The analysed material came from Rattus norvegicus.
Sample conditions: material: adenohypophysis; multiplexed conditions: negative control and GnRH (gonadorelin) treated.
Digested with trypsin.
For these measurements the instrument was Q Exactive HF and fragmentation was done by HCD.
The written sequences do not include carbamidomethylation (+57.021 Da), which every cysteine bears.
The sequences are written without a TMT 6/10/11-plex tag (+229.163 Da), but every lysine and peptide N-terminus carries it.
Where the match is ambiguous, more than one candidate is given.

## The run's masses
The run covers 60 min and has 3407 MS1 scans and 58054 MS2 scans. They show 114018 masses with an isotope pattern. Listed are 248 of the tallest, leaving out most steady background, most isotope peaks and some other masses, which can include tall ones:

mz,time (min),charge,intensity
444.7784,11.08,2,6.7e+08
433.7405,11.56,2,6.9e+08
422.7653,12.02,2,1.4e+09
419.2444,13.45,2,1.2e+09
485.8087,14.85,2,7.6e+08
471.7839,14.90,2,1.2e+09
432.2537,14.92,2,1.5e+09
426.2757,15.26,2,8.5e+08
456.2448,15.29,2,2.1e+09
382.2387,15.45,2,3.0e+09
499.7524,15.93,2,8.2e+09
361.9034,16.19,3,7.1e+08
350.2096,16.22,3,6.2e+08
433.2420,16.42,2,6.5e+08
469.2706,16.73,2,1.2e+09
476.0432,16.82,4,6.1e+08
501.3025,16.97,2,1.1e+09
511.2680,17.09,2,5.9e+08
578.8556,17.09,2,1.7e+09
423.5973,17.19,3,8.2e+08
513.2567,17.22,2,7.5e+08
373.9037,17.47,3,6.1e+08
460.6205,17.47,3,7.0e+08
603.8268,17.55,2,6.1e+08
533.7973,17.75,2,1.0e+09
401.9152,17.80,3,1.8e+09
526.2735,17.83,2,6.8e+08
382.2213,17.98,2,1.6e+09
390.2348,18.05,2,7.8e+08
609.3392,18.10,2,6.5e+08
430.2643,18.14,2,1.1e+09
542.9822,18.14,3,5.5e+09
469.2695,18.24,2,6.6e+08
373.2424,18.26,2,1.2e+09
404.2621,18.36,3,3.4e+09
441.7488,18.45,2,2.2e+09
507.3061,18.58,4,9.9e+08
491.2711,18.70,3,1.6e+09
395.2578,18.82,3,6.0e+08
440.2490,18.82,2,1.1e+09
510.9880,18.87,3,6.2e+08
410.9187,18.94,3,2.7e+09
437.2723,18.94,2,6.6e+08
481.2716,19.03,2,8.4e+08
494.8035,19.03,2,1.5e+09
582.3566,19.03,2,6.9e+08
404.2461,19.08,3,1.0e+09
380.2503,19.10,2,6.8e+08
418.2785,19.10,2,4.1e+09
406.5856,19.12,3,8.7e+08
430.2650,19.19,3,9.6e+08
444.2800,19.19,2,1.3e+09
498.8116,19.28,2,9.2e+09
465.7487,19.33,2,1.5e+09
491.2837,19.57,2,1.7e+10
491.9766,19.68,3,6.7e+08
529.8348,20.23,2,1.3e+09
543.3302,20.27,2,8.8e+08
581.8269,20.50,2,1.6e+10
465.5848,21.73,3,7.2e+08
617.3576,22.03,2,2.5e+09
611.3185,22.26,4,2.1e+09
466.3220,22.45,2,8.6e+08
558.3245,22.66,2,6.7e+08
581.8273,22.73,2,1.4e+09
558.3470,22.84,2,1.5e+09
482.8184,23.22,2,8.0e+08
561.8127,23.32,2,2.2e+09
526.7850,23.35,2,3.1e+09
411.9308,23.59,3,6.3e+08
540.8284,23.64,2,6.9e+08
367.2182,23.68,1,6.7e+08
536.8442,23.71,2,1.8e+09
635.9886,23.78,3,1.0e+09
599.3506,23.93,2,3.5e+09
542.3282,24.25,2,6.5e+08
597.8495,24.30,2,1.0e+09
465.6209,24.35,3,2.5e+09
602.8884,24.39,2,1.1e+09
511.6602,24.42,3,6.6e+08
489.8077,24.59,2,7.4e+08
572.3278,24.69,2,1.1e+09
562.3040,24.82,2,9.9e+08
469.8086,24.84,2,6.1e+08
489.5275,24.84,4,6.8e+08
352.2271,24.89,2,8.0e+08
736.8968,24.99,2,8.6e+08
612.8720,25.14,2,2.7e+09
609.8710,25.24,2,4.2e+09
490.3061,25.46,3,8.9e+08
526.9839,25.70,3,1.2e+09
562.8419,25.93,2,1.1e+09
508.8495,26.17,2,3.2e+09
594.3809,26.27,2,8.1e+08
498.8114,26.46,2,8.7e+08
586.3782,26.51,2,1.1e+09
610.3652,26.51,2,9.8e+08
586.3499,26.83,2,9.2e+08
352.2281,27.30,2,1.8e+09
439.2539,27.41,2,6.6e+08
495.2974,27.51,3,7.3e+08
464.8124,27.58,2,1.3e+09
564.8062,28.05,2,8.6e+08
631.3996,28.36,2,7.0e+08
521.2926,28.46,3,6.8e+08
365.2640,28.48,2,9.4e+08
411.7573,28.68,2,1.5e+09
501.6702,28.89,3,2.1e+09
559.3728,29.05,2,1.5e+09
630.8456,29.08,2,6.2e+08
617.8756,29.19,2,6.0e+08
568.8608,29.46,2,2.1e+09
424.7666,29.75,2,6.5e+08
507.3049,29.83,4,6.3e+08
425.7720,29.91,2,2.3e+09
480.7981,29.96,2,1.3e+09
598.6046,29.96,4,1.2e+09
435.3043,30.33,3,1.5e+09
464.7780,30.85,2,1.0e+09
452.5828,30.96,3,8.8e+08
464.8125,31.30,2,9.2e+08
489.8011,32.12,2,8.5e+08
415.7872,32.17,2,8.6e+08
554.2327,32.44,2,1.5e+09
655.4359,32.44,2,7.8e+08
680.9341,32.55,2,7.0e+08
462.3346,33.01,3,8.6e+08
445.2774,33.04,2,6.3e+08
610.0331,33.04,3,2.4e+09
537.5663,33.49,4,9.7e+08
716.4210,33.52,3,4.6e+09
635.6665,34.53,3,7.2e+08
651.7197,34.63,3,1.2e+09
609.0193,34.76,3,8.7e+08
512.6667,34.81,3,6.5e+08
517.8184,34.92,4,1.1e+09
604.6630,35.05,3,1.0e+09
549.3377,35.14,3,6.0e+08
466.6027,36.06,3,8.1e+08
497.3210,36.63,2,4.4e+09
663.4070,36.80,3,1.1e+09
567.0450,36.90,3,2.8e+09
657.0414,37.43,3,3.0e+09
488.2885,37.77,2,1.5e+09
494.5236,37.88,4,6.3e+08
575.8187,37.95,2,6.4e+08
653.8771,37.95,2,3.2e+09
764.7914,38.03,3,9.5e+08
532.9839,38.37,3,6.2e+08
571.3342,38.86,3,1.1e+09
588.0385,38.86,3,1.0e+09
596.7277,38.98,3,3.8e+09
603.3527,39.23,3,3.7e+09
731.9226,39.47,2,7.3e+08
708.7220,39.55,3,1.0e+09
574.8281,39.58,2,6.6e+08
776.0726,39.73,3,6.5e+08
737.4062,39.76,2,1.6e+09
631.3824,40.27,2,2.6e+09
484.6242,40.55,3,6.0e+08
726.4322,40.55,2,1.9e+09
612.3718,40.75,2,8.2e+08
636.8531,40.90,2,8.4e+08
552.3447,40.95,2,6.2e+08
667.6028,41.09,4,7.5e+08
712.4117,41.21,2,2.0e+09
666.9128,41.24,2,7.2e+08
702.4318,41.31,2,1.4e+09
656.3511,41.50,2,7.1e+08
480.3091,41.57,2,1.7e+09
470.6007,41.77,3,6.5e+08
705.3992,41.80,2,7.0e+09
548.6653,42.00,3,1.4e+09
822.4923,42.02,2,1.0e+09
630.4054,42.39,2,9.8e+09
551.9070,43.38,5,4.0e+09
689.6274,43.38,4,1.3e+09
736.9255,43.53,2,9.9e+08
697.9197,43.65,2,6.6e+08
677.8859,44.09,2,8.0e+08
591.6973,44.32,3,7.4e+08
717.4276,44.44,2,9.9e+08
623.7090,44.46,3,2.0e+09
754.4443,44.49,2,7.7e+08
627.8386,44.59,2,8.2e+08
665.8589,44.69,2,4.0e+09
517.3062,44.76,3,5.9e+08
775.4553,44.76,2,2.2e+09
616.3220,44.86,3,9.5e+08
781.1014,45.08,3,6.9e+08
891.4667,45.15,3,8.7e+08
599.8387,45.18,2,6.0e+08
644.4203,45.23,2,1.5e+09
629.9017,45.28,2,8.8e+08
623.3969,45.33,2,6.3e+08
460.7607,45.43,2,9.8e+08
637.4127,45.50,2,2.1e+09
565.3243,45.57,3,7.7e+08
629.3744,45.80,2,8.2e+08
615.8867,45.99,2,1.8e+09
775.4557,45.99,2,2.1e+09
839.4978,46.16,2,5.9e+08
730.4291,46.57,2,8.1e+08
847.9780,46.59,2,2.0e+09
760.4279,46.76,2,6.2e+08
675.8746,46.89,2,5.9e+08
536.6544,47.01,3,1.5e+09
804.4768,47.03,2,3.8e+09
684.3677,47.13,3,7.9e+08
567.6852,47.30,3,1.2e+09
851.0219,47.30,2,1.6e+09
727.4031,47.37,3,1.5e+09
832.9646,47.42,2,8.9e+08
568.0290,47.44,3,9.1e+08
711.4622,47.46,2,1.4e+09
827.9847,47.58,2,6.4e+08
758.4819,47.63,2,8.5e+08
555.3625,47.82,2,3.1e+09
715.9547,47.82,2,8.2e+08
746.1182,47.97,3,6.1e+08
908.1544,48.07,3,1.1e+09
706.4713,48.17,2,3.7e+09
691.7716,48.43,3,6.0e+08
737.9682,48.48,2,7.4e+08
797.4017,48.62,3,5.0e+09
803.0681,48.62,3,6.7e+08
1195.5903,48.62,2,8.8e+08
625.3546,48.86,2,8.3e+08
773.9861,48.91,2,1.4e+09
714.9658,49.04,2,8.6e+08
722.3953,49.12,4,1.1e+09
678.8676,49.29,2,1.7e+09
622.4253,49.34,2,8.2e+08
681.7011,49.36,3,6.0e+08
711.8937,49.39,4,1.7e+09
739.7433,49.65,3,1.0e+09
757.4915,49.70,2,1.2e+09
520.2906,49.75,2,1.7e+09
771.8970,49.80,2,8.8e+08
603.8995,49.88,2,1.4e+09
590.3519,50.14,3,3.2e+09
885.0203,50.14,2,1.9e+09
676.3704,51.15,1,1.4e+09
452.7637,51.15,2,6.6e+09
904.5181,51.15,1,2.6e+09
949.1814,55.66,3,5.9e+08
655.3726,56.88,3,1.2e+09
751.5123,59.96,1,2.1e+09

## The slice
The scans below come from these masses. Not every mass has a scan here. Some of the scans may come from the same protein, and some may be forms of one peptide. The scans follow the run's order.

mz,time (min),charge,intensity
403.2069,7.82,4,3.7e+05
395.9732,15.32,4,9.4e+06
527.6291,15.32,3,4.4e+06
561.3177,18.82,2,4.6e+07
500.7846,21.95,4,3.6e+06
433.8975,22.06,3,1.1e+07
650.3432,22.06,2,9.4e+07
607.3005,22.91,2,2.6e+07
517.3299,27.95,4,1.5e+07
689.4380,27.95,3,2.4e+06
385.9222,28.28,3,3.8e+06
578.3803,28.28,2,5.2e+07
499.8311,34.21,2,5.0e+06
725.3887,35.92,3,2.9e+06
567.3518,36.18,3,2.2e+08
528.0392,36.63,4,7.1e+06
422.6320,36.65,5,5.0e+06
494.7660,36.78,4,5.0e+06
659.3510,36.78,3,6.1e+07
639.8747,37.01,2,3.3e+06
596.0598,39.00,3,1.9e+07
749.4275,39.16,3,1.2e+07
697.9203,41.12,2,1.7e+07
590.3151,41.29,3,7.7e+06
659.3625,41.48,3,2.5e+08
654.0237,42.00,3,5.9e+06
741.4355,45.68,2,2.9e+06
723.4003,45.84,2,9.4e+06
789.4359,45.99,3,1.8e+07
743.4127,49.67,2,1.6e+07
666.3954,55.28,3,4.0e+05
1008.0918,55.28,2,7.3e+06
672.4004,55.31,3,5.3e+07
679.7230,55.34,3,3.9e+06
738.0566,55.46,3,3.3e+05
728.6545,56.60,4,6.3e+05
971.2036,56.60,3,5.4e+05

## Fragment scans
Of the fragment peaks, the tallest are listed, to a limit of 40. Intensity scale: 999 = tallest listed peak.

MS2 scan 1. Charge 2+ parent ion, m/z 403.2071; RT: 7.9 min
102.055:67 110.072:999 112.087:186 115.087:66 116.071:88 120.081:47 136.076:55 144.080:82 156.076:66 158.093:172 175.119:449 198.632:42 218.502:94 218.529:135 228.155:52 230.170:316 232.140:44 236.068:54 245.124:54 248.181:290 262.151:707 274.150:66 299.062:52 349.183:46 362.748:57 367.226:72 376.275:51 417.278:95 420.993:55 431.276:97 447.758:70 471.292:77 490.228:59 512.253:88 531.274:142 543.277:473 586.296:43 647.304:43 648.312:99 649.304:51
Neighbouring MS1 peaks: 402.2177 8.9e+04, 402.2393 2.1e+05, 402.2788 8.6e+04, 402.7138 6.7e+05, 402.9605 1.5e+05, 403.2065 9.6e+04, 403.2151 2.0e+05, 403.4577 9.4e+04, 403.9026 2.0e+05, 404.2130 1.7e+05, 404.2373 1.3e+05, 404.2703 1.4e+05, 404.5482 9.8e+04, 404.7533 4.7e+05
Annotated peaks: no ion series assigned
Plausible peptides: unknown

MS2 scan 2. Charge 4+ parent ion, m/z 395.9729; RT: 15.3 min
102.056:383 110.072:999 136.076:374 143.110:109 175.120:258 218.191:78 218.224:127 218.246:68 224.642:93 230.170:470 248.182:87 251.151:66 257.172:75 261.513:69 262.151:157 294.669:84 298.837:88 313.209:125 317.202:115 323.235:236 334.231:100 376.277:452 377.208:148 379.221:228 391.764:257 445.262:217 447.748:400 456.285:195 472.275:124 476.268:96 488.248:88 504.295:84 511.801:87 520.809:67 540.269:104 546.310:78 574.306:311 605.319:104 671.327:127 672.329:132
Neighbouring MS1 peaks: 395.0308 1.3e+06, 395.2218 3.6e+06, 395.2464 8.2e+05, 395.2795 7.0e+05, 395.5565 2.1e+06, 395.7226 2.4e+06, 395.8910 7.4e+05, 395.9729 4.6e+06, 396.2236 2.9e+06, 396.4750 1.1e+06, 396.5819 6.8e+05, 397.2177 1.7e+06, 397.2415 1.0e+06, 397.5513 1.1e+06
Annotated peaks:
175.120  y1 +R
262.151  y2 +S
488.248  y4 +PE
379.221  y6²⁺ +LR
447.748  y7²⁺ +H
298.837  y7³⁺
504.295  y8²⁺ +L
317.202  b1 +S
445.262  b2 +Q
574.306  b3 +E
546.310  a3
251.151  int. LH
102.056  immonium E
110.072  immonium H
230.170  tag ion
Plausible peptides:
1) SQELHLRPESR 99%
Source protein: Nuclear receptor co-repressor 2 (Ncor2, A0A0G2JU91)

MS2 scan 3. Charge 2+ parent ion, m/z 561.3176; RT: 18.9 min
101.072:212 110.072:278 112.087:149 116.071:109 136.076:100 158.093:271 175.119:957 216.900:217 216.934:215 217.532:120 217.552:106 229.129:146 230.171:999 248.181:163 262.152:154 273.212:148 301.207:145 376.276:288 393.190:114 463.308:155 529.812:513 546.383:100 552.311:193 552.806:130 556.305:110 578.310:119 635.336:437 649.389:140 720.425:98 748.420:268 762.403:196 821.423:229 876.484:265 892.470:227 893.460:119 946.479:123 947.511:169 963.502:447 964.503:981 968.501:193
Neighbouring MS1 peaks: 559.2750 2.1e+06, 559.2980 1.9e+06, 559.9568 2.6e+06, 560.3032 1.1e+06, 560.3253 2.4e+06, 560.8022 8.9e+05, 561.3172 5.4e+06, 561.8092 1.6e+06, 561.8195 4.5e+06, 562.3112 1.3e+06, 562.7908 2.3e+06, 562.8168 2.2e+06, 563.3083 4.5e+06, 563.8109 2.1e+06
Annotated peaks:
175.119  y1 +R
821.423  y8
301.207  b1 +A
578.310  b4 +GGY
635.336  b5 +G
748.420  b6 +L
876.484  b7 +Q
947.511  b8 +A
158.093  y1-NH3
229.129  y2-NH3
273.212  a1
720.425  a6
552.311  precursor-H2O²⁺
552.806  precursor-NH3²⁺
101.072  immonium Q
112.087  immonium R-NH3
136.076  immonium Y
230.171  tag ion
Plausible peptides:
1) AGGYGLQAR 99%
Source protein: Acetylserotonin O-methyltransferase-like (Asmtl, A0A8I6AKB0)

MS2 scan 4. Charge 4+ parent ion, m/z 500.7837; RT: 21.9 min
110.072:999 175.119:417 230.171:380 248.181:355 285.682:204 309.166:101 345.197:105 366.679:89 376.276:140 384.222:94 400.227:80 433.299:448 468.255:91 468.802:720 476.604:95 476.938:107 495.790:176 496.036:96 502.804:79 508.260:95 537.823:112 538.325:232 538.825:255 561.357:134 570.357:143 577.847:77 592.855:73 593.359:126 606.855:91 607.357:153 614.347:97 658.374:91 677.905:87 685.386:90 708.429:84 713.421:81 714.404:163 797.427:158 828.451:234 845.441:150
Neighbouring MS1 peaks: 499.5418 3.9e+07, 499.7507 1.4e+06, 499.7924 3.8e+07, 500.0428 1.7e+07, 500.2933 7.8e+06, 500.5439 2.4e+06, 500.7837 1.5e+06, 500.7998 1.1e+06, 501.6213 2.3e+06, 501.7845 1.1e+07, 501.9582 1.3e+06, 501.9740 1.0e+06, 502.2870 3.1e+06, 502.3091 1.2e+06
Annotated peaks:
175.119  y1 +R
400.227  y3 +PQ
797.427  y8
577.847  y9²⁺ +K
677.905  y11²⁺ +SL
345.197  b1 +D
508.260  b2 +Y
366.679  b4²⁺ +HS
845.441  b5 +L
685.386  b8-NH3²⁺
496.036  precursor-H2O⁴⁺
110.072  immonium H
230.171  tag ion
Plausible peptides:
1) DYHSLKPSAAAPQR via the M+1 peak 99%
Source protein: Exportin-6 (Xpo6, A6I931)

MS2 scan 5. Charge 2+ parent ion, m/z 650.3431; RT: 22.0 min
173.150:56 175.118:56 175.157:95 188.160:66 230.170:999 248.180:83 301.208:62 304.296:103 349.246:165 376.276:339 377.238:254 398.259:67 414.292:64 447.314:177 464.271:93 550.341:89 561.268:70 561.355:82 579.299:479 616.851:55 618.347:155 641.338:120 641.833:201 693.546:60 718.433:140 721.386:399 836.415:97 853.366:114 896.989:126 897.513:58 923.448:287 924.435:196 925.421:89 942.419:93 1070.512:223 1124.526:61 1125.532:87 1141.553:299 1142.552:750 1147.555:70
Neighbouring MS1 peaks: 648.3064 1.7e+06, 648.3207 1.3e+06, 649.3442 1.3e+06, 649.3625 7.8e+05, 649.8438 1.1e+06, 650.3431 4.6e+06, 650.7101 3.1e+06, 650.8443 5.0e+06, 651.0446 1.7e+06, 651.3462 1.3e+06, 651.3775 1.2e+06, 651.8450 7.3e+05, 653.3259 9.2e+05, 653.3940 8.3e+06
Annotated peaks:
376.276  y1 +K
447.314  y2 +A
561.355  y3 +N
721.386  y4 +C
836.415  y5 +D
923.448  y6 +S
377.238  b1 +F
464.271  b2 +S
579.299  b3 +D
853.366  b5 +CN
349.246  a1
641.338  precursor-H2O²⁺
641.833  precursor-NH3²⁺
230.170  tag ion
Plausible peptides:
1) FSDCNAK 99%
Source protein: CD59 glycoprotein (Cd59, P27274)

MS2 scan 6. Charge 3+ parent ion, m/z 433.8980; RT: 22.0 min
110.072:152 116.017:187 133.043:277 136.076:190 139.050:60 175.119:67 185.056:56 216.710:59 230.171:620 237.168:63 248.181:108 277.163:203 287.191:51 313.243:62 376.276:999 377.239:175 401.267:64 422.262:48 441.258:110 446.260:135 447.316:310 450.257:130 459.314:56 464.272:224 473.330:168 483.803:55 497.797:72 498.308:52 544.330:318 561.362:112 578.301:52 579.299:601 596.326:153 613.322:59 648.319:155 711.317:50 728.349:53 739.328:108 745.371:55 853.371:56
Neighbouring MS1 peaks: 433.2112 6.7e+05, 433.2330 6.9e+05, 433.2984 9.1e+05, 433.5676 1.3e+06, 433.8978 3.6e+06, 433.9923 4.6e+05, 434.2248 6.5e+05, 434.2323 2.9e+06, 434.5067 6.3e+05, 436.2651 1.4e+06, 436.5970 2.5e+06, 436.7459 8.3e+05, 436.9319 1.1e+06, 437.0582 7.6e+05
The same neutral mass as scan 5, in a different charge state and at about the same time. Recurring here: that scan's b1, b2, b3, b5, y1, y2 and y3.
Annotated peaks:
376.276  y1 +K
447.316  y2 +A
561.362  y3 +N
377.239  b1 +F
464.272  b2 +S
579.299  b3 +D
739.328  b4 +C
853.371  b5 +N
544.330  y3-NH3
446.260  b2-H2O
133.043  immonium C(cam)
230.171  tag ion
Plausible peptides:
1) FSDCNAK 99%
Source protein: CD59 glycoprotein (Cd59, P27274)

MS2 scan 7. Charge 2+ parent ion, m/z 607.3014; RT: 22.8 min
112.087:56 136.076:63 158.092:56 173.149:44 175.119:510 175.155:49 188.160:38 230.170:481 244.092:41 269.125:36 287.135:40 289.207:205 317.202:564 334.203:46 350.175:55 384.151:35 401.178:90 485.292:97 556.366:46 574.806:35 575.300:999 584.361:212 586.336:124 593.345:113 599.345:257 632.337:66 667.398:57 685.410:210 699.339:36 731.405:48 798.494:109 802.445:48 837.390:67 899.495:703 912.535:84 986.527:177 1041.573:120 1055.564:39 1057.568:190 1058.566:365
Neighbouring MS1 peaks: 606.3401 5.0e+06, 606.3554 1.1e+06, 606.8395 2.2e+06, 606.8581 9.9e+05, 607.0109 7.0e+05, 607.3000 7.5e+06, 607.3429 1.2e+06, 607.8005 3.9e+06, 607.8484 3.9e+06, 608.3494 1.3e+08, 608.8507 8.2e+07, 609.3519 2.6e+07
Annotated peaks:
175.119  y1 +R
837.390  y6
158.092  y1-NH3
575.300  a3
112.087  immonium R-NH3
136.076  immonium Y
230.170  tag ion
Plausible peptides:
1) M(+15.99)PECYIR 25%
2) other 75%
Source protein: U6 snRNA-associated Sm-like protein LSm4 (Lsm4, A0A8I6APJ0), if the peptide is right

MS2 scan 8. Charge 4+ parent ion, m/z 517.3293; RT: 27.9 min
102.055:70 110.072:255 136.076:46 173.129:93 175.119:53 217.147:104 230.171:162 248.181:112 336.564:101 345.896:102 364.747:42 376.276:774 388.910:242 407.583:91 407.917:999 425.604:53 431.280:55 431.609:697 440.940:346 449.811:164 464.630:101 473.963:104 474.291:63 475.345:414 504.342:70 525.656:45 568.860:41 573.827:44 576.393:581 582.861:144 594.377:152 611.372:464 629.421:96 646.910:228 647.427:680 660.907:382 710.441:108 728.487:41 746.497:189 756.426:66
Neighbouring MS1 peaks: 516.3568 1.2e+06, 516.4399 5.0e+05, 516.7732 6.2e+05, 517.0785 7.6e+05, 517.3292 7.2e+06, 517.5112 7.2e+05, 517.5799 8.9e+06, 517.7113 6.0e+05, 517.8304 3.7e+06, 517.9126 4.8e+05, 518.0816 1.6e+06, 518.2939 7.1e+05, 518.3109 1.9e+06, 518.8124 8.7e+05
Annotated peaks:
376.276  y1 +K
475.345  y2 +V
576.393  y3 +T
647.427  y4 +A
746.497  y5 +V
449.811  b4²⁺
345.896  b5³⁺ +H
582.861  b6²⁺ +E
388.910  b6³⁺
611.372  b7²⁺ +G
407.917  b7³⁺
660.907  b8²⁺ +V
440.940  b8³⁺
710.441  b9²⁺ +V
473.963  b9³⁺
629.421  y4-H2O
728.487  y5-H2O
364.747  y5-H2O²⁺
102.055  immonium E
110.072  immonium H
230.171  tag ion
Plausible peptides:
1) LKPTHEGVVATVK 99%
Source protein: Nuclear receptor co-repressor 2 (Ncor2, A0A0G2JU91)

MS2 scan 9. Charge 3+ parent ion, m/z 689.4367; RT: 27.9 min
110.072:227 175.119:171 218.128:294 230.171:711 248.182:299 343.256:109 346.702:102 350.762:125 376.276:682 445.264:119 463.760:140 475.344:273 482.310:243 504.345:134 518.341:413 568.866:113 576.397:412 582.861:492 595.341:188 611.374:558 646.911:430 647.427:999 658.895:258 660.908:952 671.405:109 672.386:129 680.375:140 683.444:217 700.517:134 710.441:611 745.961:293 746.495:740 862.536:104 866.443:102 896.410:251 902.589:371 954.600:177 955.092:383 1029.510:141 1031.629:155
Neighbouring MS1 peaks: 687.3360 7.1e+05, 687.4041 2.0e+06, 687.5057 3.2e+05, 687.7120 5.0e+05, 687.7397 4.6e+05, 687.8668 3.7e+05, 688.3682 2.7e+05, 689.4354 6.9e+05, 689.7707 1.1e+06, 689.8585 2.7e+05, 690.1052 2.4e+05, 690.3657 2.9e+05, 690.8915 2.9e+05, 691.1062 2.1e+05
Same neutral mass as scan 8, in a different charge state and at about the same time. The peaks in common include scan 8's b7²⁺, b8²⁺, b9²⁺, y1, y2, y3, y4 and y5.
Annotated peaks:
376.276  y1 +K
475.344  y2 +V
576.397  y3 +T
647.427  y4 +A
746.495  y5 +V
902.589  y7 +GV
1031.629  y8 +E
862.536  y12²⁺
343.256  b1 +L
700.517  b2 +K
350.762  b2²⁺
518.341  b5²⁺ +PTH
582.861  b6²⁺ +E
611.374  b7²⁺ +G
660.908  b8²⁺ +V
710.441  b9²⁺ +V
745.961  b10²⁺ +A
683.444  precursor-H2O³⁺
110.072  immonium H
230.171  tag ion
Plausible peptides:
1) LKPTHEGVVATVK 99%
Source protein: Nuclear receptor co-repressor 2 (Ncor2, A0A0G2JU91)

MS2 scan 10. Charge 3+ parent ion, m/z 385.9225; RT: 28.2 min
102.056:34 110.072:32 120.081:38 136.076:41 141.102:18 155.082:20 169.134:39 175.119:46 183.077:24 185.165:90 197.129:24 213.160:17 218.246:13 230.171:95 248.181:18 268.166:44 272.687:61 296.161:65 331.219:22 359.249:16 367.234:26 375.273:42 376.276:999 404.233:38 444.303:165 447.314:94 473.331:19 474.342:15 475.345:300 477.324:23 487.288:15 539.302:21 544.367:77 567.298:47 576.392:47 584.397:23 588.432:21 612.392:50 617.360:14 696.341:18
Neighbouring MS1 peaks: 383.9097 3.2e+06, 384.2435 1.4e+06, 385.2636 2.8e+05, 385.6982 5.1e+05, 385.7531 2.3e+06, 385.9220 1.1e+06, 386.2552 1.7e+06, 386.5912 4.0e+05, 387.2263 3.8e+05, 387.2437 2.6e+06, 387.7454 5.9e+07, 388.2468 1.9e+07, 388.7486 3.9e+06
Annotated peaks:
376.276  y1 +K
447.314  y2 +A
544.367  y3 +P
272.687  y3²⁺
331.219  b1 +T
444.303  b2 +L
612.392  b4 +PA
359.249  y1-NH3
584.397  a4
230.171  tag ion
Plausible peptides:
1) TLPAPAK 98%
Source protein: Copine-1 (Cpne1, D4A1R8)

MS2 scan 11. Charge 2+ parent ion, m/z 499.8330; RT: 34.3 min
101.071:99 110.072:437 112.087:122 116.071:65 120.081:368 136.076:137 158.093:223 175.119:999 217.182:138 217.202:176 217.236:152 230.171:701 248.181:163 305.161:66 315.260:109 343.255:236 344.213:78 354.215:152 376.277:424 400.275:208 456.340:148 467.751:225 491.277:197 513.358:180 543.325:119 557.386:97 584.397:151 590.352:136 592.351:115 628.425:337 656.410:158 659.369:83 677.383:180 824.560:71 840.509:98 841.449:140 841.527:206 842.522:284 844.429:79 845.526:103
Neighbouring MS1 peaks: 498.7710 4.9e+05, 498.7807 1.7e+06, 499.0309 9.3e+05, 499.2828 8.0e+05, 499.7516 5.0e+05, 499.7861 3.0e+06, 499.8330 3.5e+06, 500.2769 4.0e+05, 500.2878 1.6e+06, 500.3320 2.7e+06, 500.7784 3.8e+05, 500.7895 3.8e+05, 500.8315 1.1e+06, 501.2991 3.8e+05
Annotated peaks:
175.119  y1 +R
543.325  y5
656.410  y6 +L
343.255  b1 +L
456.340  b2 +L
557.386  b3 +T
628.425  b4 +A
158.093  y1-NH3
354.215  y3-NH3
315.260  a1
112.087  immonium R-NH3
230.171  tag ion
Plausible peptides:
1) LLTAPVR 98%
Source protein: Apoptosis-associated speck-like protein containing a CARD (Pycard, Q8CHK8)

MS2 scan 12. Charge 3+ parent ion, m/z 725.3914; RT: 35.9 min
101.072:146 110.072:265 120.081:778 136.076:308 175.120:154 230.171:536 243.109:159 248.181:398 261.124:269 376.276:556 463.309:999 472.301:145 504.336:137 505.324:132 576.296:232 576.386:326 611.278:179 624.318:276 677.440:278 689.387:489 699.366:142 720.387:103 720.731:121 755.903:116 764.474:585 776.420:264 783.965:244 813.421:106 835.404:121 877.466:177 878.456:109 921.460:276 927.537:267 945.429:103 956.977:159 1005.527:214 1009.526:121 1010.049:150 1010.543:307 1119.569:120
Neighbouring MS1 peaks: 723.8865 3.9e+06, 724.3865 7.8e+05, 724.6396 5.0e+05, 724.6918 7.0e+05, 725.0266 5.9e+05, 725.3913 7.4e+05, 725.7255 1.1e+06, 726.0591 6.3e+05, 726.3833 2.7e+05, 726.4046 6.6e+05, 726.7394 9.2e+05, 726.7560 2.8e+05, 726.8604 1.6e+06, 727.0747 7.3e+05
Annotated peaks:
376.276  y1 +K
463.309  y2 +S
677.440  y4 +TL
764.474  y5 +S
927.537  y6 +Y
689.387  b4
776.420  b5 +S
877.466  b6 +T
1005.527  b7 +Q
1119.569  b8 +N
243.109  int. QN
101.072  immonium Q
136.076  immonium Y
230.171  tag ion
Plausible peptides:
1) QSMLSTQNQYSTLSK 99%
Source protein: Serine/threonine-protein kinase N2 (Pkn2, O08874)

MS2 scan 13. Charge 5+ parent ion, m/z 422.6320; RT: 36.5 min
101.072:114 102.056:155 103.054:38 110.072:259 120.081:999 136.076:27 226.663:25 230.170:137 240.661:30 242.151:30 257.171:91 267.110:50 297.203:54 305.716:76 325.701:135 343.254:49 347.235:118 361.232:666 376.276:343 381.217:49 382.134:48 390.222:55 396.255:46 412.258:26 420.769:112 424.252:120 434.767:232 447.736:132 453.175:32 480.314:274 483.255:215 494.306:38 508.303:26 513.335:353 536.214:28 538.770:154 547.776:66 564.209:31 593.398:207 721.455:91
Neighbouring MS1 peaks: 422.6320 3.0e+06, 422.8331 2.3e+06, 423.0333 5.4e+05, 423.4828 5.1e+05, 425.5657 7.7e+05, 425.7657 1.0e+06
Annotated peaks:
376.276  y1 +K
513.335  y2 +H
257.171  y2²⁺
325.701  y3²⁺ +H
390.222  y4²⁺ +E
447.736  y5²⁺ +D
483.255  y6²⁺ +A
547.776  y7²⁺ +E
343.254  b1 +L
480.314  b2 +H
240.661  b2²⁺
593.398  b3 +I
297.203  b3²⁺
721.455  b4 +Q
361.232  b4²⁺
434.767  b5²⁺ +F
508.303  b6²⁺ +F
381.217  y4-H2O²⁺
538.770  y7-H2O²⁺
242.151  int. IQ
267.110  int. EH
382.134  int. DEH
453.175  int. ADEH
101.072  immonium Q
102.056  immonium E
110.072  immonium H
120.081  immonium F
230.170  tag ion
Plausible peptides:
1) LHIQFFEADEHHK 99%
Source protein: Protein phosphatase 1 regulatory subunit 21 (Ppp1r21, F1LYZ8)

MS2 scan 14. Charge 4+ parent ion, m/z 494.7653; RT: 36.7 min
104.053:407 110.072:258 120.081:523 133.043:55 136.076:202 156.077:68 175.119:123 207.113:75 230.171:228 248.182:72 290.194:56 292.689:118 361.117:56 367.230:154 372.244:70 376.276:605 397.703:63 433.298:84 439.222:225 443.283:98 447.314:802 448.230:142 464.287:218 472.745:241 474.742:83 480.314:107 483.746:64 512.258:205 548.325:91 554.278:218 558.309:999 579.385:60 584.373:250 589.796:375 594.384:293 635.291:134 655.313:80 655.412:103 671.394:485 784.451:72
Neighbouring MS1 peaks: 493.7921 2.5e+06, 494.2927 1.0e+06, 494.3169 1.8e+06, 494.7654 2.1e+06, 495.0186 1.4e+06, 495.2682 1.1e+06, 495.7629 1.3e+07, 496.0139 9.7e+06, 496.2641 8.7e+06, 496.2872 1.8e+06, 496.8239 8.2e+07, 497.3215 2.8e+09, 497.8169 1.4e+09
Annotated peaks:
376.276  y1 +K
447.314  y2 +A
594.384  y3 +F
367.230  b1 +H
464.287  b2 +P
397.703  b5²⁺ +ESN
448.230  b6²⁺ +T
483.746  b7²⁺ +A
512.258  b8²⁺ +G
635.291  b10²⁺ +MD
439.222  b6-H2O²⁺
474.742  b7-H2O²⁺
104.053  immonium M
110.072  immonium H
120.081  immonium F
230.171  tag ion
Plausible peptides:
1) HPESNTAGMDIFAK 99%
Source protein: Chloride intracellular channel protein (Clic4, G3V8C4)
Probable co-eluting peptide: AAADLMAYCEAHAK (4+, m/z 495.76): b2 372.244, b3 443.283, b4 558.309, y3 584.373, y4 655.412, b5 671.394, y5 784.451

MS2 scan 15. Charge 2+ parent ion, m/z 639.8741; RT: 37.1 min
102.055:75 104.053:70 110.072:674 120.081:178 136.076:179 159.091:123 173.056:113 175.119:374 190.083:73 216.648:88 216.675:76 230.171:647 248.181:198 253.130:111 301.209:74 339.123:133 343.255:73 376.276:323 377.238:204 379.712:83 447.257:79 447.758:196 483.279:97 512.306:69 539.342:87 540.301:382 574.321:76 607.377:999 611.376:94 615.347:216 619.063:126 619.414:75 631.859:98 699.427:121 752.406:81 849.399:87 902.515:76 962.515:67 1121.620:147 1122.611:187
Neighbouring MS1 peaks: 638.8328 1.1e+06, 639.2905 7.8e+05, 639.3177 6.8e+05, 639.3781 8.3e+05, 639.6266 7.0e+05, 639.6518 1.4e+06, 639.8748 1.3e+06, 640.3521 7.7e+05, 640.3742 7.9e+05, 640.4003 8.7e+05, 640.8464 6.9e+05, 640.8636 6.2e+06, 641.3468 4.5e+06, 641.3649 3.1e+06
Annotated peaks:
175.119  y1 +R
902.515  y10
377.238  b1 +F
120.081  immonium F
230.171  tag ion
Plausible peptides:
1) FTIAGAASGVR 45%
2) other 55%
Source protein: Ectonucleoside triphosphate diphosphohydrolase 6 (Entpd6, Q9ER31), if the peptide is right

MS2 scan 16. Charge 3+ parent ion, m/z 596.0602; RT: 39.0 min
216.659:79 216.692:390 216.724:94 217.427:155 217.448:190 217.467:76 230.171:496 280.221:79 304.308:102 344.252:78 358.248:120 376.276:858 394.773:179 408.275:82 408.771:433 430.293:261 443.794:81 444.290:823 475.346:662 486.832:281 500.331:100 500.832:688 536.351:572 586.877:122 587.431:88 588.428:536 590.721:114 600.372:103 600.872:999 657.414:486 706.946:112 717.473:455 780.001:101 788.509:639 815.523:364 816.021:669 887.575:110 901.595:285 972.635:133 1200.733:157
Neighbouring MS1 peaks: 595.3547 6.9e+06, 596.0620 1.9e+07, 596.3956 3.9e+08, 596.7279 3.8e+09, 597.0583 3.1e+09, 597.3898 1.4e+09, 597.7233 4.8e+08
Annotated peaks:
376.276  y1 +K
475.346  y2 +V
588.428  y3 +L
600.372  y11²⁺
587.431  b1 +K
358.248  b3²⁺ +GA
230.171  tag ion
Plausible peptides:
1) KGAANGLAGLVK 75%
2) other 25%

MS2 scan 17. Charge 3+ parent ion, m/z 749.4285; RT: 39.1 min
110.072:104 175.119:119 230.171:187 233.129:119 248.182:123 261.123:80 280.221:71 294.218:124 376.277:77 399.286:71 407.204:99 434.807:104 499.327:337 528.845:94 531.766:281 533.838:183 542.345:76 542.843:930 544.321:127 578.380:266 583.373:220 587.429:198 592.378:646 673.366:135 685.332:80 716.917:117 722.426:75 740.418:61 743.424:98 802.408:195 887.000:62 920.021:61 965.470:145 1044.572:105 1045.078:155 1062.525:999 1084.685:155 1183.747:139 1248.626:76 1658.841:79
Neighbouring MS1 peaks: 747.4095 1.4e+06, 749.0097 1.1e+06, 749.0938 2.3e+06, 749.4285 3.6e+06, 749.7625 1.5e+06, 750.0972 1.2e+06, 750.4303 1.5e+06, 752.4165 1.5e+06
Annotated peaks:
175.119  y1 +R
544.321  y5
673.366  y6 +E
802.408  y7 +E
965.470  y8 +Y
1062.525  y9 +P
531.766  y9²⁺
1248.626  y11 +SV
1658.841  y15
587.429  b1 +K
294.218  b1²⁺
399.286  b3²⁺ +PL
434.807  b4²⁺ +A
499.327  b5²⁺ +E
1084.685  b6 +S
542.843  b6²⁺
1183.747  b7 +V
592.378  b7²⁺
887.000  b12²⁺
533.838  b6-H2O²⁺
583.373  b7-H2O²⁺
743.424  precursor-NH3³⁺
233.129  int. PY-CO
261.123  int. PY
230.171  tag ion
Plausible peptides:
1) KPLAESVPYEEALANR via the M+1 peak 99%
Source protein: Protein phosphatase 1 regulatory subunit 21 (Ppp1r21, F1LYZ8)

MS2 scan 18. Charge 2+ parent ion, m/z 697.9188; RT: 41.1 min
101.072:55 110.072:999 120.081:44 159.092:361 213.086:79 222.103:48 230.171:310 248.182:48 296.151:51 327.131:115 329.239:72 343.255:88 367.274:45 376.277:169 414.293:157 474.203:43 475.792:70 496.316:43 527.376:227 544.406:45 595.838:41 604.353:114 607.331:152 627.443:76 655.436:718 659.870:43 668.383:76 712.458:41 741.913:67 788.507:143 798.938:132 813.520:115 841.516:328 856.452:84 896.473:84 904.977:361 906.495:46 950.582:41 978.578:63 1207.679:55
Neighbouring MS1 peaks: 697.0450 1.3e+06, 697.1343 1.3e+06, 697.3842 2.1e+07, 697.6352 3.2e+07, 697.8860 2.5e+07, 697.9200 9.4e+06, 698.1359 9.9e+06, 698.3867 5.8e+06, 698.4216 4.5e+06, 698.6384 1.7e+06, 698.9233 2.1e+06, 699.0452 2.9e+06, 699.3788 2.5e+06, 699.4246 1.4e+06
Annotated peaks:
376.277  y1 +K
788.507  y5
329.239  b1 +V
607.331  b3 +YN(+0.98)
230.171  tag ion
Plausible peptides:
1) VYN(+0.98)GILEK 30%
2) LALSEFEK 15%
3) other 55%
The evidence is split between these peptides.
Source protein: Stromal interaction molecule 2 (Stim2, A0A8I6A6S4), if the peptide is right

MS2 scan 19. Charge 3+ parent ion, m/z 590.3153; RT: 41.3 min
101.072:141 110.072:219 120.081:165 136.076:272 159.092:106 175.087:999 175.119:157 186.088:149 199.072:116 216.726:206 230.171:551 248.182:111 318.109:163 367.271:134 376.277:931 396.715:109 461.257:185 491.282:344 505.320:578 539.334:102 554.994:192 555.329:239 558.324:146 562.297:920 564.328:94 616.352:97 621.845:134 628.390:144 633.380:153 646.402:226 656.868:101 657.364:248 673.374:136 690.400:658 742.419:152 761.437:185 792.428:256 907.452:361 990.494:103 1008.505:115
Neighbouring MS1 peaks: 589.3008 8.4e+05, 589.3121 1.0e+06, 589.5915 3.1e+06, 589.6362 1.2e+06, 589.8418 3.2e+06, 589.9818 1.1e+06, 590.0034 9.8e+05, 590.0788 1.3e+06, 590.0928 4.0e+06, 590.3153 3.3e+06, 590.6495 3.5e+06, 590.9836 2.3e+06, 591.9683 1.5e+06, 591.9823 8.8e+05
Annotated peaks:
376.277  y1 +K
505.320  y2 +E
633.380  y3 +Q
690.400  y4 +G
761.437  y5 +A
491.282  b2 +FN
792.428  b4 +VW(+15.99)
907.452  b5 +D
1008.505  b6 +T
616.352  y3-NH3
673.374  y4-NH3
990.494  b6-H2O
186.088  int. GQ
318.109  int. W(+15.99)D
101.072  immonium Q
120.081  immonium F
159.092  immonium W
230.171  tag ion
Plausible peptides:
1) FNVW(+15.99)DTAGQEK 75%
2) other 25%
Source protein: GTP-binding nuclear protein Ran (Ran, P62828) (or a close relative), if the peptide is right

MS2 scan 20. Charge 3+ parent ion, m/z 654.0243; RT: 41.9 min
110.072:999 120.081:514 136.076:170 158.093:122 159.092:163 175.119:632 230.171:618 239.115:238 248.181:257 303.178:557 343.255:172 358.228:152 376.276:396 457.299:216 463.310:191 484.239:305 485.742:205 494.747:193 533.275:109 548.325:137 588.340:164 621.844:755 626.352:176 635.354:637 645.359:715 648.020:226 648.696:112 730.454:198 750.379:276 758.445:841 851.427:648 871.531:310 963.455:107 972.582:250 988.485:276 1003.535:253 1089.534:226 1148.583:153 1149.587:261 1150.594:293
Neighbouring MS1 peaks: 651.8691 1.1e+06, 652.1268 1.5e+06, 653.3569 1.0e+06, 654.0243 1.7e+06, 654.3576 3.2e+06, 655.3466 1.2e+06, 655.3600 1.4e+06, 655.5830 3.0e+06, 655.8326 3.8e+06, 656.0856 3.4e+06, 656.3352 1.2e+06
Annotated peaks:
175.119  y1 +R
548.325  y4 +PYI
635.354  y5 +S
750.379  y6 +D
851.427  y7 +T
988.485  y8 +H
494.747  y8²⁺
1089.534  y9 +T
358.228  b1 +Q
457.299  b2 +V
588.340  b3 +M
645.359  b4 +G
758.445  b5 +L
871.531  b6 +I
972.582  b7 +T
158.093  y1-NH3
485.742  y8-H2O²⁺
730.454  a5
648.020  precursor-H2O³⁺
239.115  int. TH
110.072  immonium H
136.076  immonium Y
230.171  tag ion
Plausible peptides:
1) QVMGLITHTDSPYIR 99%
Source protein: Pre-mRNA-splicing factor 38B (Prpf38b, Q6AXY7)

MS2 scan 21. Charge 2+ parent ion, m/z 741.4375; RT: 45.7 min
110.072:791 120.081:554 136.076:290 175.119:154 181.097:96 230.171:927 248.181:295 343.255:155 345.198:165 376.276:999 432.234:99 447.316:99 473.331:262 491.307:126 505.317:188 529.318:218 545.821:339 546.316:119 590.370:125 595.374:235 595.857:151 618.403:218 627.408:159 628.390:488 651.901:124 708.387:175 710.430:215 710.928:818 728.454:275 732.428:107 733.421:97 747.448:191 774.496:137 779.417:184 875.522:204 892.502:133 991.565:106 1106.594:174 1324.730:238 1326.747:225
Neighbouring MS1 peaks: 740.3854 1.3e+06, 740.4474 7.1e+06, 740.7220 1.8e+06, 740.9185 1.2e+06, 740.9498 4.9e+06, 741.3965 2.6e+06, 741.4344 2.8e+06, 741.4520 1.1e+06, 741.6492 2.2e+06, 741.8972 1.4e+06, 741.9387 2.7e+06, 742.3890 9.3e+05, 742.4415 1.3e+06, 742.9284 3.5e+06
Annotated peaks:
376.276  y1 +K
491.307  y2 +D
590.370  y3 +V
774.496  y5 +AL
345.198  b1 +D
432.234  b2 +S
708.387  b4 +YL
779.417  b5 +A
892.502  b6 +L
991.565  b7 +V
1106.594  b8 +D
732.428  precursor-H2O²⁺
136.076  immonium Y
230.171  tag ion
Plausible peptides:
1) DSYLALVDK 99%
Source protein: Alsin (Als2, P0C5Y8)

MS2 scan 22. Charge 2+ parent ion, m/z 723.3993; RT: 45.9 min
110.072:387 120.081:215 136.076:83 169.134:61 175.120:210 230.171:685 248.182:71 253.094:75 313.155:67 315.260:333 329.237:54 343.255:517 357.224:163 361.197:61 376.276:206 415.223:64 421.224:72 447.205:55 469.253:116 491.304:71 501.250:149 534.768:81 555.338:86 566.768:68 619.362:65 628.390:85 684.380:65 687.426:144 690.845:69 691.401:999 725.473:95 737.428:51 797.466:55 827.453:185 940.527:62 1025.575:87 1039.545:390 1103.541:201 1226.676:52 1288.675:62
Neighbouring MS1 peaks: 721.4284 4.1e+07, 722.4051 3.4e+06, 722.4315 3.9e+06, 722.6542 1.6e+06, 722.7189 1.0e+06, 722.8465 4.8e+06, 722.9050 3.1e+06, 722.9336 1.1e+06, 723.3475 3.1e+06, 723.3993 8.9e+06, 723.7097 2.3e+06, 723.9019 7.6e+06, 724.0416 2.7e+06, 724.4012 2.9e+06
Annotated peaks:
175.120  y1 +R
421.224  y3 +M(+15.99)V
1103.541  y9
343.255  b1 +I
555.338  b3 +PD
684.380  b4 +E
797.466  b5 +I
1025.575  b7 +ID
357.224  y3-CH4SO
1039.545  y9-CH4SO
315.260  a1
691.401  precursor-CH4SO²⁺
230.171  tag ion
Plausible peptides:
1) IPDEIIDM(+15.99)VR 99%
Source protein: U6 snRNA-associated Sm-like protein LSm4 (Lsm4, A0A8I6APJ0)

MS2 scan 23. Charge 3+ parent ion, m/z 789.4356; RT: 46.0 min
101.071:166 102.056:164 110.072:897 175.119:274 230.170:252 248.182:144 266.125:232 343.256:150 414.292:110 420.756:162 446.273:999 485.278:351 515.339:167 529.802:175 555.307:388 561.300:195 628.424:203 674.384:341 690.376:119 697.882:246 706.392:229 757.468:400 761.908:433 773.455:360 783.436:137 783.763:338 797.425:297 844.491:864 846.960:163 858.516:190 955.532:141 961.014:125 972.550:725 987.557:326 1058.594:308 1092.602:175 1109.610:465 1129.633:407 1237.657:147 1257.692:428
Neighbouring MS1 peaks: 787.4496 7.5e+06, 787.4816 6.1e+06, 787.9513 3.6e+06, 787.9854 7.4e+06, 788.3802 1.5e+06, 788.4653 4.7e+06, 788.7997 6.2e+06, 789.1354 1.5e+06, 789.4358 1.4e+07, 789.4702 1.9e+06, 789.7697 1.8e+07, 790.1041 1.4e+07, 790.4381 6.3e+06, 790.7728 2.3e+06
Annotated peaks:
175.119  y1 +R
446.273  y4 +GLT
561.300  y5 +D
674.384  y6 +I
773.455  y7 +V
844.491  y8 +A
972.550  y9 +Q
1109.610  y10 +H
555.307  y10²⁺
1237.657  y11 +Q
690.376  y13²⁺ +AA
343.256  b1 +L
414.292  b2 +A
515.339  b3 +T
628.424  b4 +L
757.468  b5 +E
858.516  b6 +T
987.557  b7 +E
1058.594  b8 +A
1129.633  b9 +A
1257.692  b10 +Q
697.882  b11²⁺ +H
761.908  b12²⁺ +Q
797.425  b13²⁺ +A
846.960  b14²⁺ +V
961.014  b16²⁺ +ID
783.436  precursor-H2O³⁺
783.763  precursor-NH3³⁺
266.125  int. QH
101.071  immonium Q
102.056  immonium E
110.072  immonium H
230.170  tag ion
Plausible peptides:
1) LATLETEAAQHQAVIDGLTR 99%
Source protein: Protein phosphatase 1 regulatory subunit 21 (Ppp1r21, F1LYZ8)

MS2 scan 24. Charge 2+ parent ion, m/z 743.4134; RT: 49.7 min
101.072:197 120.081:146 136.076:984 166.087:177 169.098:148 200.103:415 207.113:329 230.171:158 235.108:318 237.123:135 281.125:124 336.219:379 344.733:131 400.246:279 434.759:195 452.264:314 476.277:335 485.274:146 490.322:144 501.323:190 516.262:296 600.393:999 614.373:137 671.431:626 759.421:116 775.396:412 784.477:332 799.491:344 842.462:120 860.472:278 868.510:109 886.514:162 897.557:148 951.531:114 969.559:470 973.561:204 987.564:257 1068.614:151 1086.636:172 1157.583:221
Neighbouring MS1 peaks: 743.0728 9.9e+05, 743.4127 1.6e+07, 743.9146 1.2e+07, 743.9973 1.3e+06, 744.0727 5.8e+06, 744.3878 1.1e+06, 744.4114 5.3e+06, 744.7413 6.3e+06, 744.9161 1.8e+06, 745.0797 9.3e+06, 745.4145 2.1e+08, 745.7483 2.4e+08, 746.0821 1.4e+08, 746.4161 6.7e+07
Annotated peaks:
166.087  y1 +F
237.123  y2 +A
501.323  b3 +LSA
600.393  b4 +V
671.431  b5 +A
799.491  b6 +Q
886.514  b7 +S
987.564  b8 +T
1086.636  b9 +V
868.510  b7-H2O
969.559  b8-H2O
1068.614  b9-H2O
200.103  int. AQ
207.113  int. YA-CO
235.108  int. YA
101.072  immonium Q
120.081  immonium F
136.076  immonium Y
230.171  tag ion
Plausible peptides:
1) LSAVAQSTVYAF 99%
Source protein: Glutathione peroxidase 1 (Gpx1, P04041)

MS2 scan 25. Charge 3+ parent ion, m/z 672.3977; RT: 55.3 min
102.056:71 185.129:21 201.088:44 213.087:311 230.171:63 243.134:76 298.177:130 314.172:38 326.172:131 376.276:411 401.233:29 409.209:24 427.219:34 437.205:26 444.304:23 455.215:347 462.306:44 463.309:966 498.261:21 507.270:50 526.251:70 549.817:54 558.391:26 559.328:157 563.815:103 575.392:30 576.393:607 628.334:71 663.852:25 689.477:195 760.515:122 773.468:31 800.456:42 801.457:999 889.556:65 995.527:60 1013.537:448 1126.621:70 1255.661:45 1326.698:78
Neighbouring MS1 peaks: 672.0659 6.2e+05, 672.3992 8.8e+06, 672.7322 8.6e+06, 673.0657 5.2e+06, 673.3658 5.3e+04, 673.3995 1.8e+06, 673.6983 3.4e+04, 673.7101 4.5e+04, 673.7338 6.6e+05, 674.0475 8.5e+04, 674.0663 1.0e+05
Annotated peaks:
376.276  y1 +K
463.309  y2 +S
576.393  y3 +L
689.477  y4 +L
760.515  y5 +A
889.556  y6 +E
444.304  b2 +TI
559.328  b3 +D
801.457  b5 +IE
1013.537  b7 +PD
1126.621  b8 +I
1255.661  b9 +E
1326.698  b10 +A
995.527  b7-H2O
185.129  int. AL
201.088  int. EA
213.087  int. PD
243.134  int. IE
314.172  int. IEA
326.172  int. PDI
455.215  int. DIEP
526.251  int. PDIEA
102.056  immonium E
230.171  tag ion
Plausible peptides:
1) TIDIEPDIEALLSK 99%
Source protein: Glutathione peroxidase 1 (Gpx1, P04041)

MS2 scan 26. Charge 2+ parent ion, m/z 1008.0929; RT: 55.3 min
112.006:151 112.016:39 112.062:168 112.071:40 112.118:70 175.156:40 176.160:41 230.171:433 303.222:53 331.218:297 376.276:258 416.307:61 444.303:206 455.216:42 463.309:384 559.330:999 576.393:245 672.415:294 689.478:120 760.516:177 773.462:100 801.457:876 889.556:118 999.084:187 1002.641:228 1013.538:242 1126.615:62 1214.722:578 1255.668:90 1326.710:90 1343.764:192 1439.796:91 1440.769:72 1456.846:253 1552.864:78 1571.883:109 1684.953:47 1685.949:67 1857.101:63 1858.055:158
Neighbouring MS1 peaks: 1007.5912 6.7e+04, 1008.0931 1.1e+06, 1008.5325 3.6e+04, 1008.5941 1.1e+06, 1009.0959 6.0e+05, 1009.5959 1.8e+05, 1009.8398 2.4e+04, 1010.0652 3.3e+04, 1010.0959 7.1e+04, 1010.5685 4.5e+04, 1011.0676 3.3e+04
The same neutral mass as scan 25, at another charge and at about the same time. Shared peaks include scan 25's b9, b10, y1, y2, y3, y4, y5 and y6.
Annotated peaks:
376.276  y1 +K
463.309  y2 +S
576.393  y3 +L
689.478  y4 +L
760.516  y5 +A
889.556  y6 +E
1002.641  y7 +I
1214.722  y9 +PD
1343.764  y10 +E
1456.846  y11 +I
1571.883  y12 +D
1684.953  y13 +I
331.218  b1 +T
444.303  b2 +I
559.330  b3 +D
672.415  b4 +I
801.457  b5 +E
1013.538  b7 +PD
1126.615  b8 +I
1255.668  b9 +E
1326.710  b10 +A
1439.796  b11 +L
1552.864  b12 +L
303.222  a1
416.307  a2
773.462  a5
999.084  precursor-H2O²⁺
455.216  int. DIEP
230.171  tag ion
1685.949  y13+i
Plausible peptides:
1) TIDIEPDIEALLSK 99%
Source protein: Glutathione peroxidase 1 (Gpx1, P04041)

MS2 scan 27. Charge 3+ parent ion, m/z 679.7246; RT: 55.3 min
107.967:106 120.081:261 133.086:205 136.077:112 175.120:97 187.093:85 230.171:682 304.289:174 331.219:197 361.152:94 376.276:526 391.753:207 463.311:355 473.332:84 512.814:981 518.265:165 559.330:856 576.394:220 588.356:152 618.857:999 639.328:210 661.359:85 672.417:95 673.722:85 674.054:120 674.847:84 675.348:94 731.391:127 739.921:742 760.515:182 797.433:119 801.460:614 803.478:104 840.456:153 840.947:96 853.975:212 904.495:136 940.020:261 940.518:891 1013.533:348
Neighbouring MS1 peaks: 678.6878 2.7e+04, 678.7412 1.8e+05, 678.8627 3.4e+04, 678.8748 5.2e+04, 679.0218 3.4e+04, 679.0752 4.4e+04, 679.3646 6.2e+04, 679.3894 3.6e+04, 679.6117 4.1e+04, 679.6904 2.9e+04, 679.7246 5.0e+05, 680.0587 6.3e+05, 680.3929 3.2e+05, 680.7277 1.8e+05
Compared with scan 25, the neutral mass is about 21.98 Da heavier. The peaks in common include that scan's b3, b5, b7, y1, y2, y3 and y5.
Annotated peaks:
376.276  y1 +K
463.311  y2 +S
576.394  y3 +L
760.515  y5 +AL
512.814  y7²⁺ +IE(+21.98)
618.857  y9²⁺ +PD
739.921  y11²⁺ +IE
797.433  y12²⁺ +D
853.975  y13²⁺ +I
331.219  b1 +T
559.330  b3 +ID
672.417  b4 +I
801.460  b5 +E
1013.533  b7 +PD
673.722  precursor-H2O³⁺
674.054  precursor-NH3³⁺
230.171  tag ion
Plausible peptides:
1) TIDIEPDIEALLSK plus a sodium ion in place of a proton (+21.982 Da), site not determined 90%
Source protein: Glutathione peroxidase 1 (Gpx1, P04041)

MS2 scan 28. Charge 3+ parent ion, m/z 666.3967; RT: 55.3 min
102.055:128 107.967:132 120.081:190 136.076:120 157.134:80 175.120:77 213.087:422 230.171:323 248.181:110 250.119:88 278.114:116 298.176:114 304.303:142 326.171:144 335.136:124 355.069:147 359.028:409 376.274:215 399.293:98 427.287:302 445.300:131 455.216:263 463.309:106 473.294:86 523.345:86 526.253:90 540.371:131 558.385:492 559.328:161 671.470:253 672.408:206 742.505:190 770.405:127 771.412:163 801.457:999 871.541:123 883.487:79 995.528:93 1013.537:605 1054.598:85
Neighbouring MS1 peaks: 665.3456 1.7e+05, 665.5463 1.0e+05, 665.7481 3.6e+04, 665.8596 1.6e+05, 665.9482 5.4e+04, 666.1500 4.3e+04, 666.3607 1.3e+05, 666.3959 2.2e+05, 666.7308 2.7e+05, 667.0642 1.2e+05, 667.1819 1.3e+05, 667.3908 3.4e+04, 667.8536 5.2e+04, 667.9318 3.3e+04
Compared with scan 26, the neutral mass is about 18.00 Da lighter. The peaks in common include that scan's b3, b4, b5, b7 and y1. Shifted by that mass: that scan's y2 to 445.300, y3 to 558.385, y4 to 671.470, y5 to 742.505, y6 to 871.541.
Annotated peaks:
376.274  y1 +K
445.300  y2 +S(-18.01)
558.385  y3 +L
671.470  y4 +L
742.505  y5 +A
871.541  y6 +E
559.328  b3 +TID
672.408  b4 +I
801.457  b5 +E
1013.537  b7 +PD
427.287  y2-H2O
540.371  y3-H2O
995.528  b7-H2O
213.087  int. PD
326.171  int. PDI
455.216  int. DIEP
526.253  int. PDIEA
102.055  immonium E
230.171  tag ion
Plausible peptides:
1) TIDIEPDIEALLS(-18.01)K 90%
Source protein: Glutathione peroxidase 1 (Gpx1, P04041)

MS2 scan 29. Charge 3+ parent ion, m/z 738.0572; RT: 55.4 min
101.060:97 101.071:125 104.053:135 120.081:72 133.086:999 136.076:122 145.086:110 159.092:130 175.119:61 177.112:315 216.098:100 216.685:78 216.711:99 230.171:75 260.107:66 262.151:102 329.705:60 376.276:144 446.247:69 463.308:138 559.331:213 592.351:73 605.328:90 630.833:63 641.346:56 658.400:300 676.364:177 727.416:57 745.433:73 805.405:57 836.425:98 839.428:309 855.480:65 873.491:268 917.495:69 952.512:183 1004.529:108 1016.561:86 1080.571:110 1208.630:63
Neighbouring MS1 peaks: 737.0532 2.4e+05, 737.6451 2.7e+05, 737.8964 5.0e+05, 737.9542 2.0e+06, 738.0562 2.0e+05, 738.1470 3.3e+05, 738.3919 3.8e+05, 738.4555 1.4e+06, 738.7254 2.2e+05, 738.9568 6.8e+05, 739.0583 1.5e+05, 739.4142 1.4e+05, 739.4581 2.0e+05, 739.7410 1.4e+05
Annotated peaks:
175.119  y1 +R
262.151  y2 +S
605.328  y5 +TLE
676.364  y6 +A
839.428  y7 +Y
952.512  y8 +L
1080.571  y9 +Q
1208.630  y10 +Q
446.247  b2 +TD
559.331  b3 +L
658.400  b4 +V
745.433  b5 +S
873.491  b6 +Q
1004.529  b7 +M
727.416  b5-H2O
855.480  b6-H2O
216.098  int. SQ
260.107  int. QM
101.071  immonium Q
104.053  immonium M
136.076  immonium Y
230.171  tag ion
Plausible peptides:
1) TDLVSQMQQLYATLESR 99%
Source protein: Kazrin, periplakin interacting protein (Kazn, A0A8I6AAP0)

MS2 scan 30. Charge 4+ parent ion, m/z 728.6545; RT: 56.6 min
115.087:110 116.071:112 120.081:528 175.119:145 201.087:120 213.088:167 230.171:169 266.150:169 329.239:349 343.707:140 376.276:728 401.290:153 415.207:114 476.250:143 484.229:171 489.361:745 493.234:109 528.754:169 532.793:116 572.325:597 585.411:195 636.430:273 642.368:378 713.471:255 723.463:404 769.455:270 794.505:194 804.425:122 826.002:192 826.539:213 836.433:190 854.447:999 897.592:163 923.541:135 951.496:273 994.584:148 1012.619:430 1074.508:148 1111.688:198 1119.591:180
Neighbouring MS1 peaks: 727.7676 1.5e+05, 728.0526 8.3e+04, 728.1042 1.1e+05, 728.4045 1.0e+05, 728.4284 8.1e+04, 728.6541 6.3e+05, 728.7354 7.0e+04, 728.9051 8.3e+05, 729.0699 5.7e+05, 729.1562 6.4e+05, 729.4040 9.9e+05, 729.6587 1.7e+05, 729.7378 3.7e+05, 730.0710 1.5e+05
Annotated peaks:
376.276  y1 +K
489.361  y2 +L
636.430  y3 +F
723.463  y4 +S
794.505  y5 +A
923.541  y6 +E
994.584  y7 +A
329.239  b1 +V
642.368  b4 +PSE
854.447  b6 +PD
951.496  b7 +P
1119.591  b9 +PA
836.433  b6-H2O
201.087  int. AE
213.088  int. PD
266.150  int. PPA
120.081  immonium F
230.171  tag ion
Plausible peptides:
1) VPSEPDPPAPLAEGAFLAEASFLK 99%
Source protein: Zinc finger protein 687 (Zfp687, D3ZT56)

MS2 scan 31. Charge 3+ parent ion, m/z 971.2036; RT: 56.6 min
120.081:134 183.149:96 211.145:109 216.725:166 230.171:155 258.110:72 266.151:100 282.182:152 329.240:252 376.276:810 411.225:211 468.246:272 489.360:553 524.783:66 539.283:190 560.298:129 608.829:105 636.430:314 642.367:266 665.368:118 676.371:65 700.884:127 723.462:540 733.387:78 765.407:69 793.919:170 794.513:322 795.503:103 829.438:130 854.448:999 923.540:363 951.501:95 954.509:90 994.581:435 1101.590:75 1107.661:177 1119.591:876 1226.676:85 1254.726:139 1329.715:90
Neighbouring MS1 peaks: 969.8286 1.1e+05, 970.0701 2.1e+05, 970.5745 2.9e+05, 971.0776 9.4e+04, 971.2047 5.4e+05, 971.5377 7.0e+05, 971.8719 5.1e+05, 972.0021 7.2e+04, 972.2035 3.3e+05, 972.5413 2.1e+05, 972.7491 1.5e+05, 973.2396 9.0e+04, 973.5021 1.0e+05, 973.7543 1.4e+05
The same neutral mass as scan 30, in a different charge state and at about the same time. The peaks in common include that scan's b7, b9, y1, y2, y3, y4, y6 and y7.
Annotated peaks:
376.276  y1 +K
489.360  y2 +L
636.430  y3 +F
723.462  y4 +S
923.540  y6 +EA
994.581  y7 +A
1107.661  y8 +L
1254.726  y9 +F
829.438  y22³⁺
329.240  b1 +V
642.367  b4 +PSE
854.448  b6 +PD
951.501  b7 +P
1119.591  b9 +PA
1101.590  b9-H2O
183.149  int. PL-CO
211.145  int. PL
258.110  int. AEG
266.151  int. PPA
282.182  int. APL
411.225  int. PLAE
468.246  int. PLAEG
539.283  int. PLAEGA
120.081  immonium F
230.171  tag ion
Plausible peptides:
1) VPSEPDPPAPLAEGAFLAEASFLK 99%
Source protein: Zinc finger protein 687 (Zfp687, D3ZT56)

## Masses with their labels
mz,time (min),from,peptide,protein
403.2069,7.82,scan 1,no label,-
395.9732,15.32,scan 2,SQELHLRPESR,Ncor2
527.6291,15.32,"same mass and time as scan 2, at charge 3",SQELHLRPESR,Ncor2
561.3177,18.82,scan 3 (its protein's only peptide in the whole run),AGGYGLQAR,Asmtl (rests on one peptide)
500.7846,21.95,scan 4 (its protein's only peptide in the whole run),DYHSLKPSAAAPQR via the M+1 peak,Xpo6 (rests on one peptide)
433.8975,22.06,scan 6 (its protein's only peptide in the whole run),FSDCNAK,Cd59 (rests on one peptide)
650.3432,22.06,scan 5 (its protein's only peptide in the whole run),FSDCNAK,Cd59 (rests on one peptide)
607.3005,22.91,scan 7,M(+15.99)PECYIR (only a guess),"Lsm4, if the peptide is right"
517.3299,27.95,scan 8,LKPTHEGVVATVK,Ncor2
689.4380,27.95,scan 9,LKPTHEGVVATVK,Ncor2
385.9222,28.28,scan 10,TLPAPAK,Cpne1
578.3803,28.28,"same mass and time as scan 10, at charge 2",TLPAPAK,Cpne1
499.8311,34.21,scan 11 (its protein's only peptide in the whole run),LLTAPVR,Pycard (rests on one peptide)
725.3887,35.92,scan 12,QSMLSTQNQYSTLSK,Pkn2
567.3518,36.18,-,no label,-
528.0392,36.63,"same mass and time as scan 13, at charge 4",LHIQFFEADEHHK,Ppp1r21
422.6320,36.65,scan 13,LHIQFFEADEHHK,Ppp1r21
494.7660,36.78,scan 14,HPESNTAGMDIFAK,Clic4
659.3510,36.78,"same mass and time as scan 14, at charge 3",HPESNTAGMDIFAK,Clic4
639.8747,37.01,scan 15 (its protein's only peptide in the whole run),FTIAGAASGVR (only a guess),"Entpd6, if the peptide is right (rests on one peptide)"
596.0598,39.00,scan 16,KGAANGLAGLVK (uncertain),-
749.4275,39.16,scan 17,KPLAESVPYEEALANR via the M+1 peak,Ppp1r21
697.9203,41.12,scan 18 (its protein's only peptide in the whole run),VYN(+0.98)GILEK (only a guess),"Stim2, if the peptide is right (rests on one peptide)"
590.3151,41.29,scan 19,FNVW(+15.99)DTAGQEK (uncertain),"Ran (or a close relative), if the peptide is right"
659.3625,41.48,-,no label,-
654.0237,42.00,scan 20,QVMGLITHTDSPYIR,Prpf38b
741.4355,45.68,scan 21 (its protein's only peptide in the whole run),DSYLALVDK,Als2 (rests on one peptide)
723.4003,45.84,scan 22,IPDEIIDM(+15.99)VR,Lsm4
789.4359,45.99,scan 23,LATLETEAAQHQAVIDGLTR,Ppp1r21
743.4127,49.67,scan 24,LSAVAQSTVYAF,Gpx1
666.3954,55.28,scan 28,TIDIEPDIEALLS(-18.01)K,Gpx1
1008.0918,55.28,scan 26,TIDIEPDIEALLSK,Gpx1
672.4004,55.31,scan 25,TIDIEPDIEALLSK,Gpx1
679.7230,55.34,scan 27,TIDIEPDIEALLSK with a sodium ion in place of a proton (+21.982 Da) (unlocalised),Gpx1
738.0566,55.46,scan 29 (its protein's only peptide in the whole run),TDLVSQMQQLYATLESR,Kazn (rests on one peptide)
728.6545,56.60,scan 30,VPSEPDPPAPLAEGAFLAEASFLK,Zfp687
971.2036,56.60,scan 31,VPSEPDPPAPLAEGAFLAEASFLK,Zfp687

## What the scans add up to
- Scans 2, 8 and 9: 2 peptides of Nuclear receptor co-repressor 2 (Ncor2, A0A0G2JU91). These scans cover residues 79-89 and 1417-1429 of its 2546 residues.
- Scans 13, 17 and 23: 3 peptides of Protein phosphatase 1 regulatory subunit 21 (Ppp1r21, F1LYZ8). These scans cover residues 122-134, 144-163 and 533-548 of its 780 residues.
- Scans 24, 25, 26, 27 and 28: 2 peptides of Glutathione peroxidase 1 (Gpx1, P04041). These scans cover residues 6-17 and 183-196 of its 201 residues.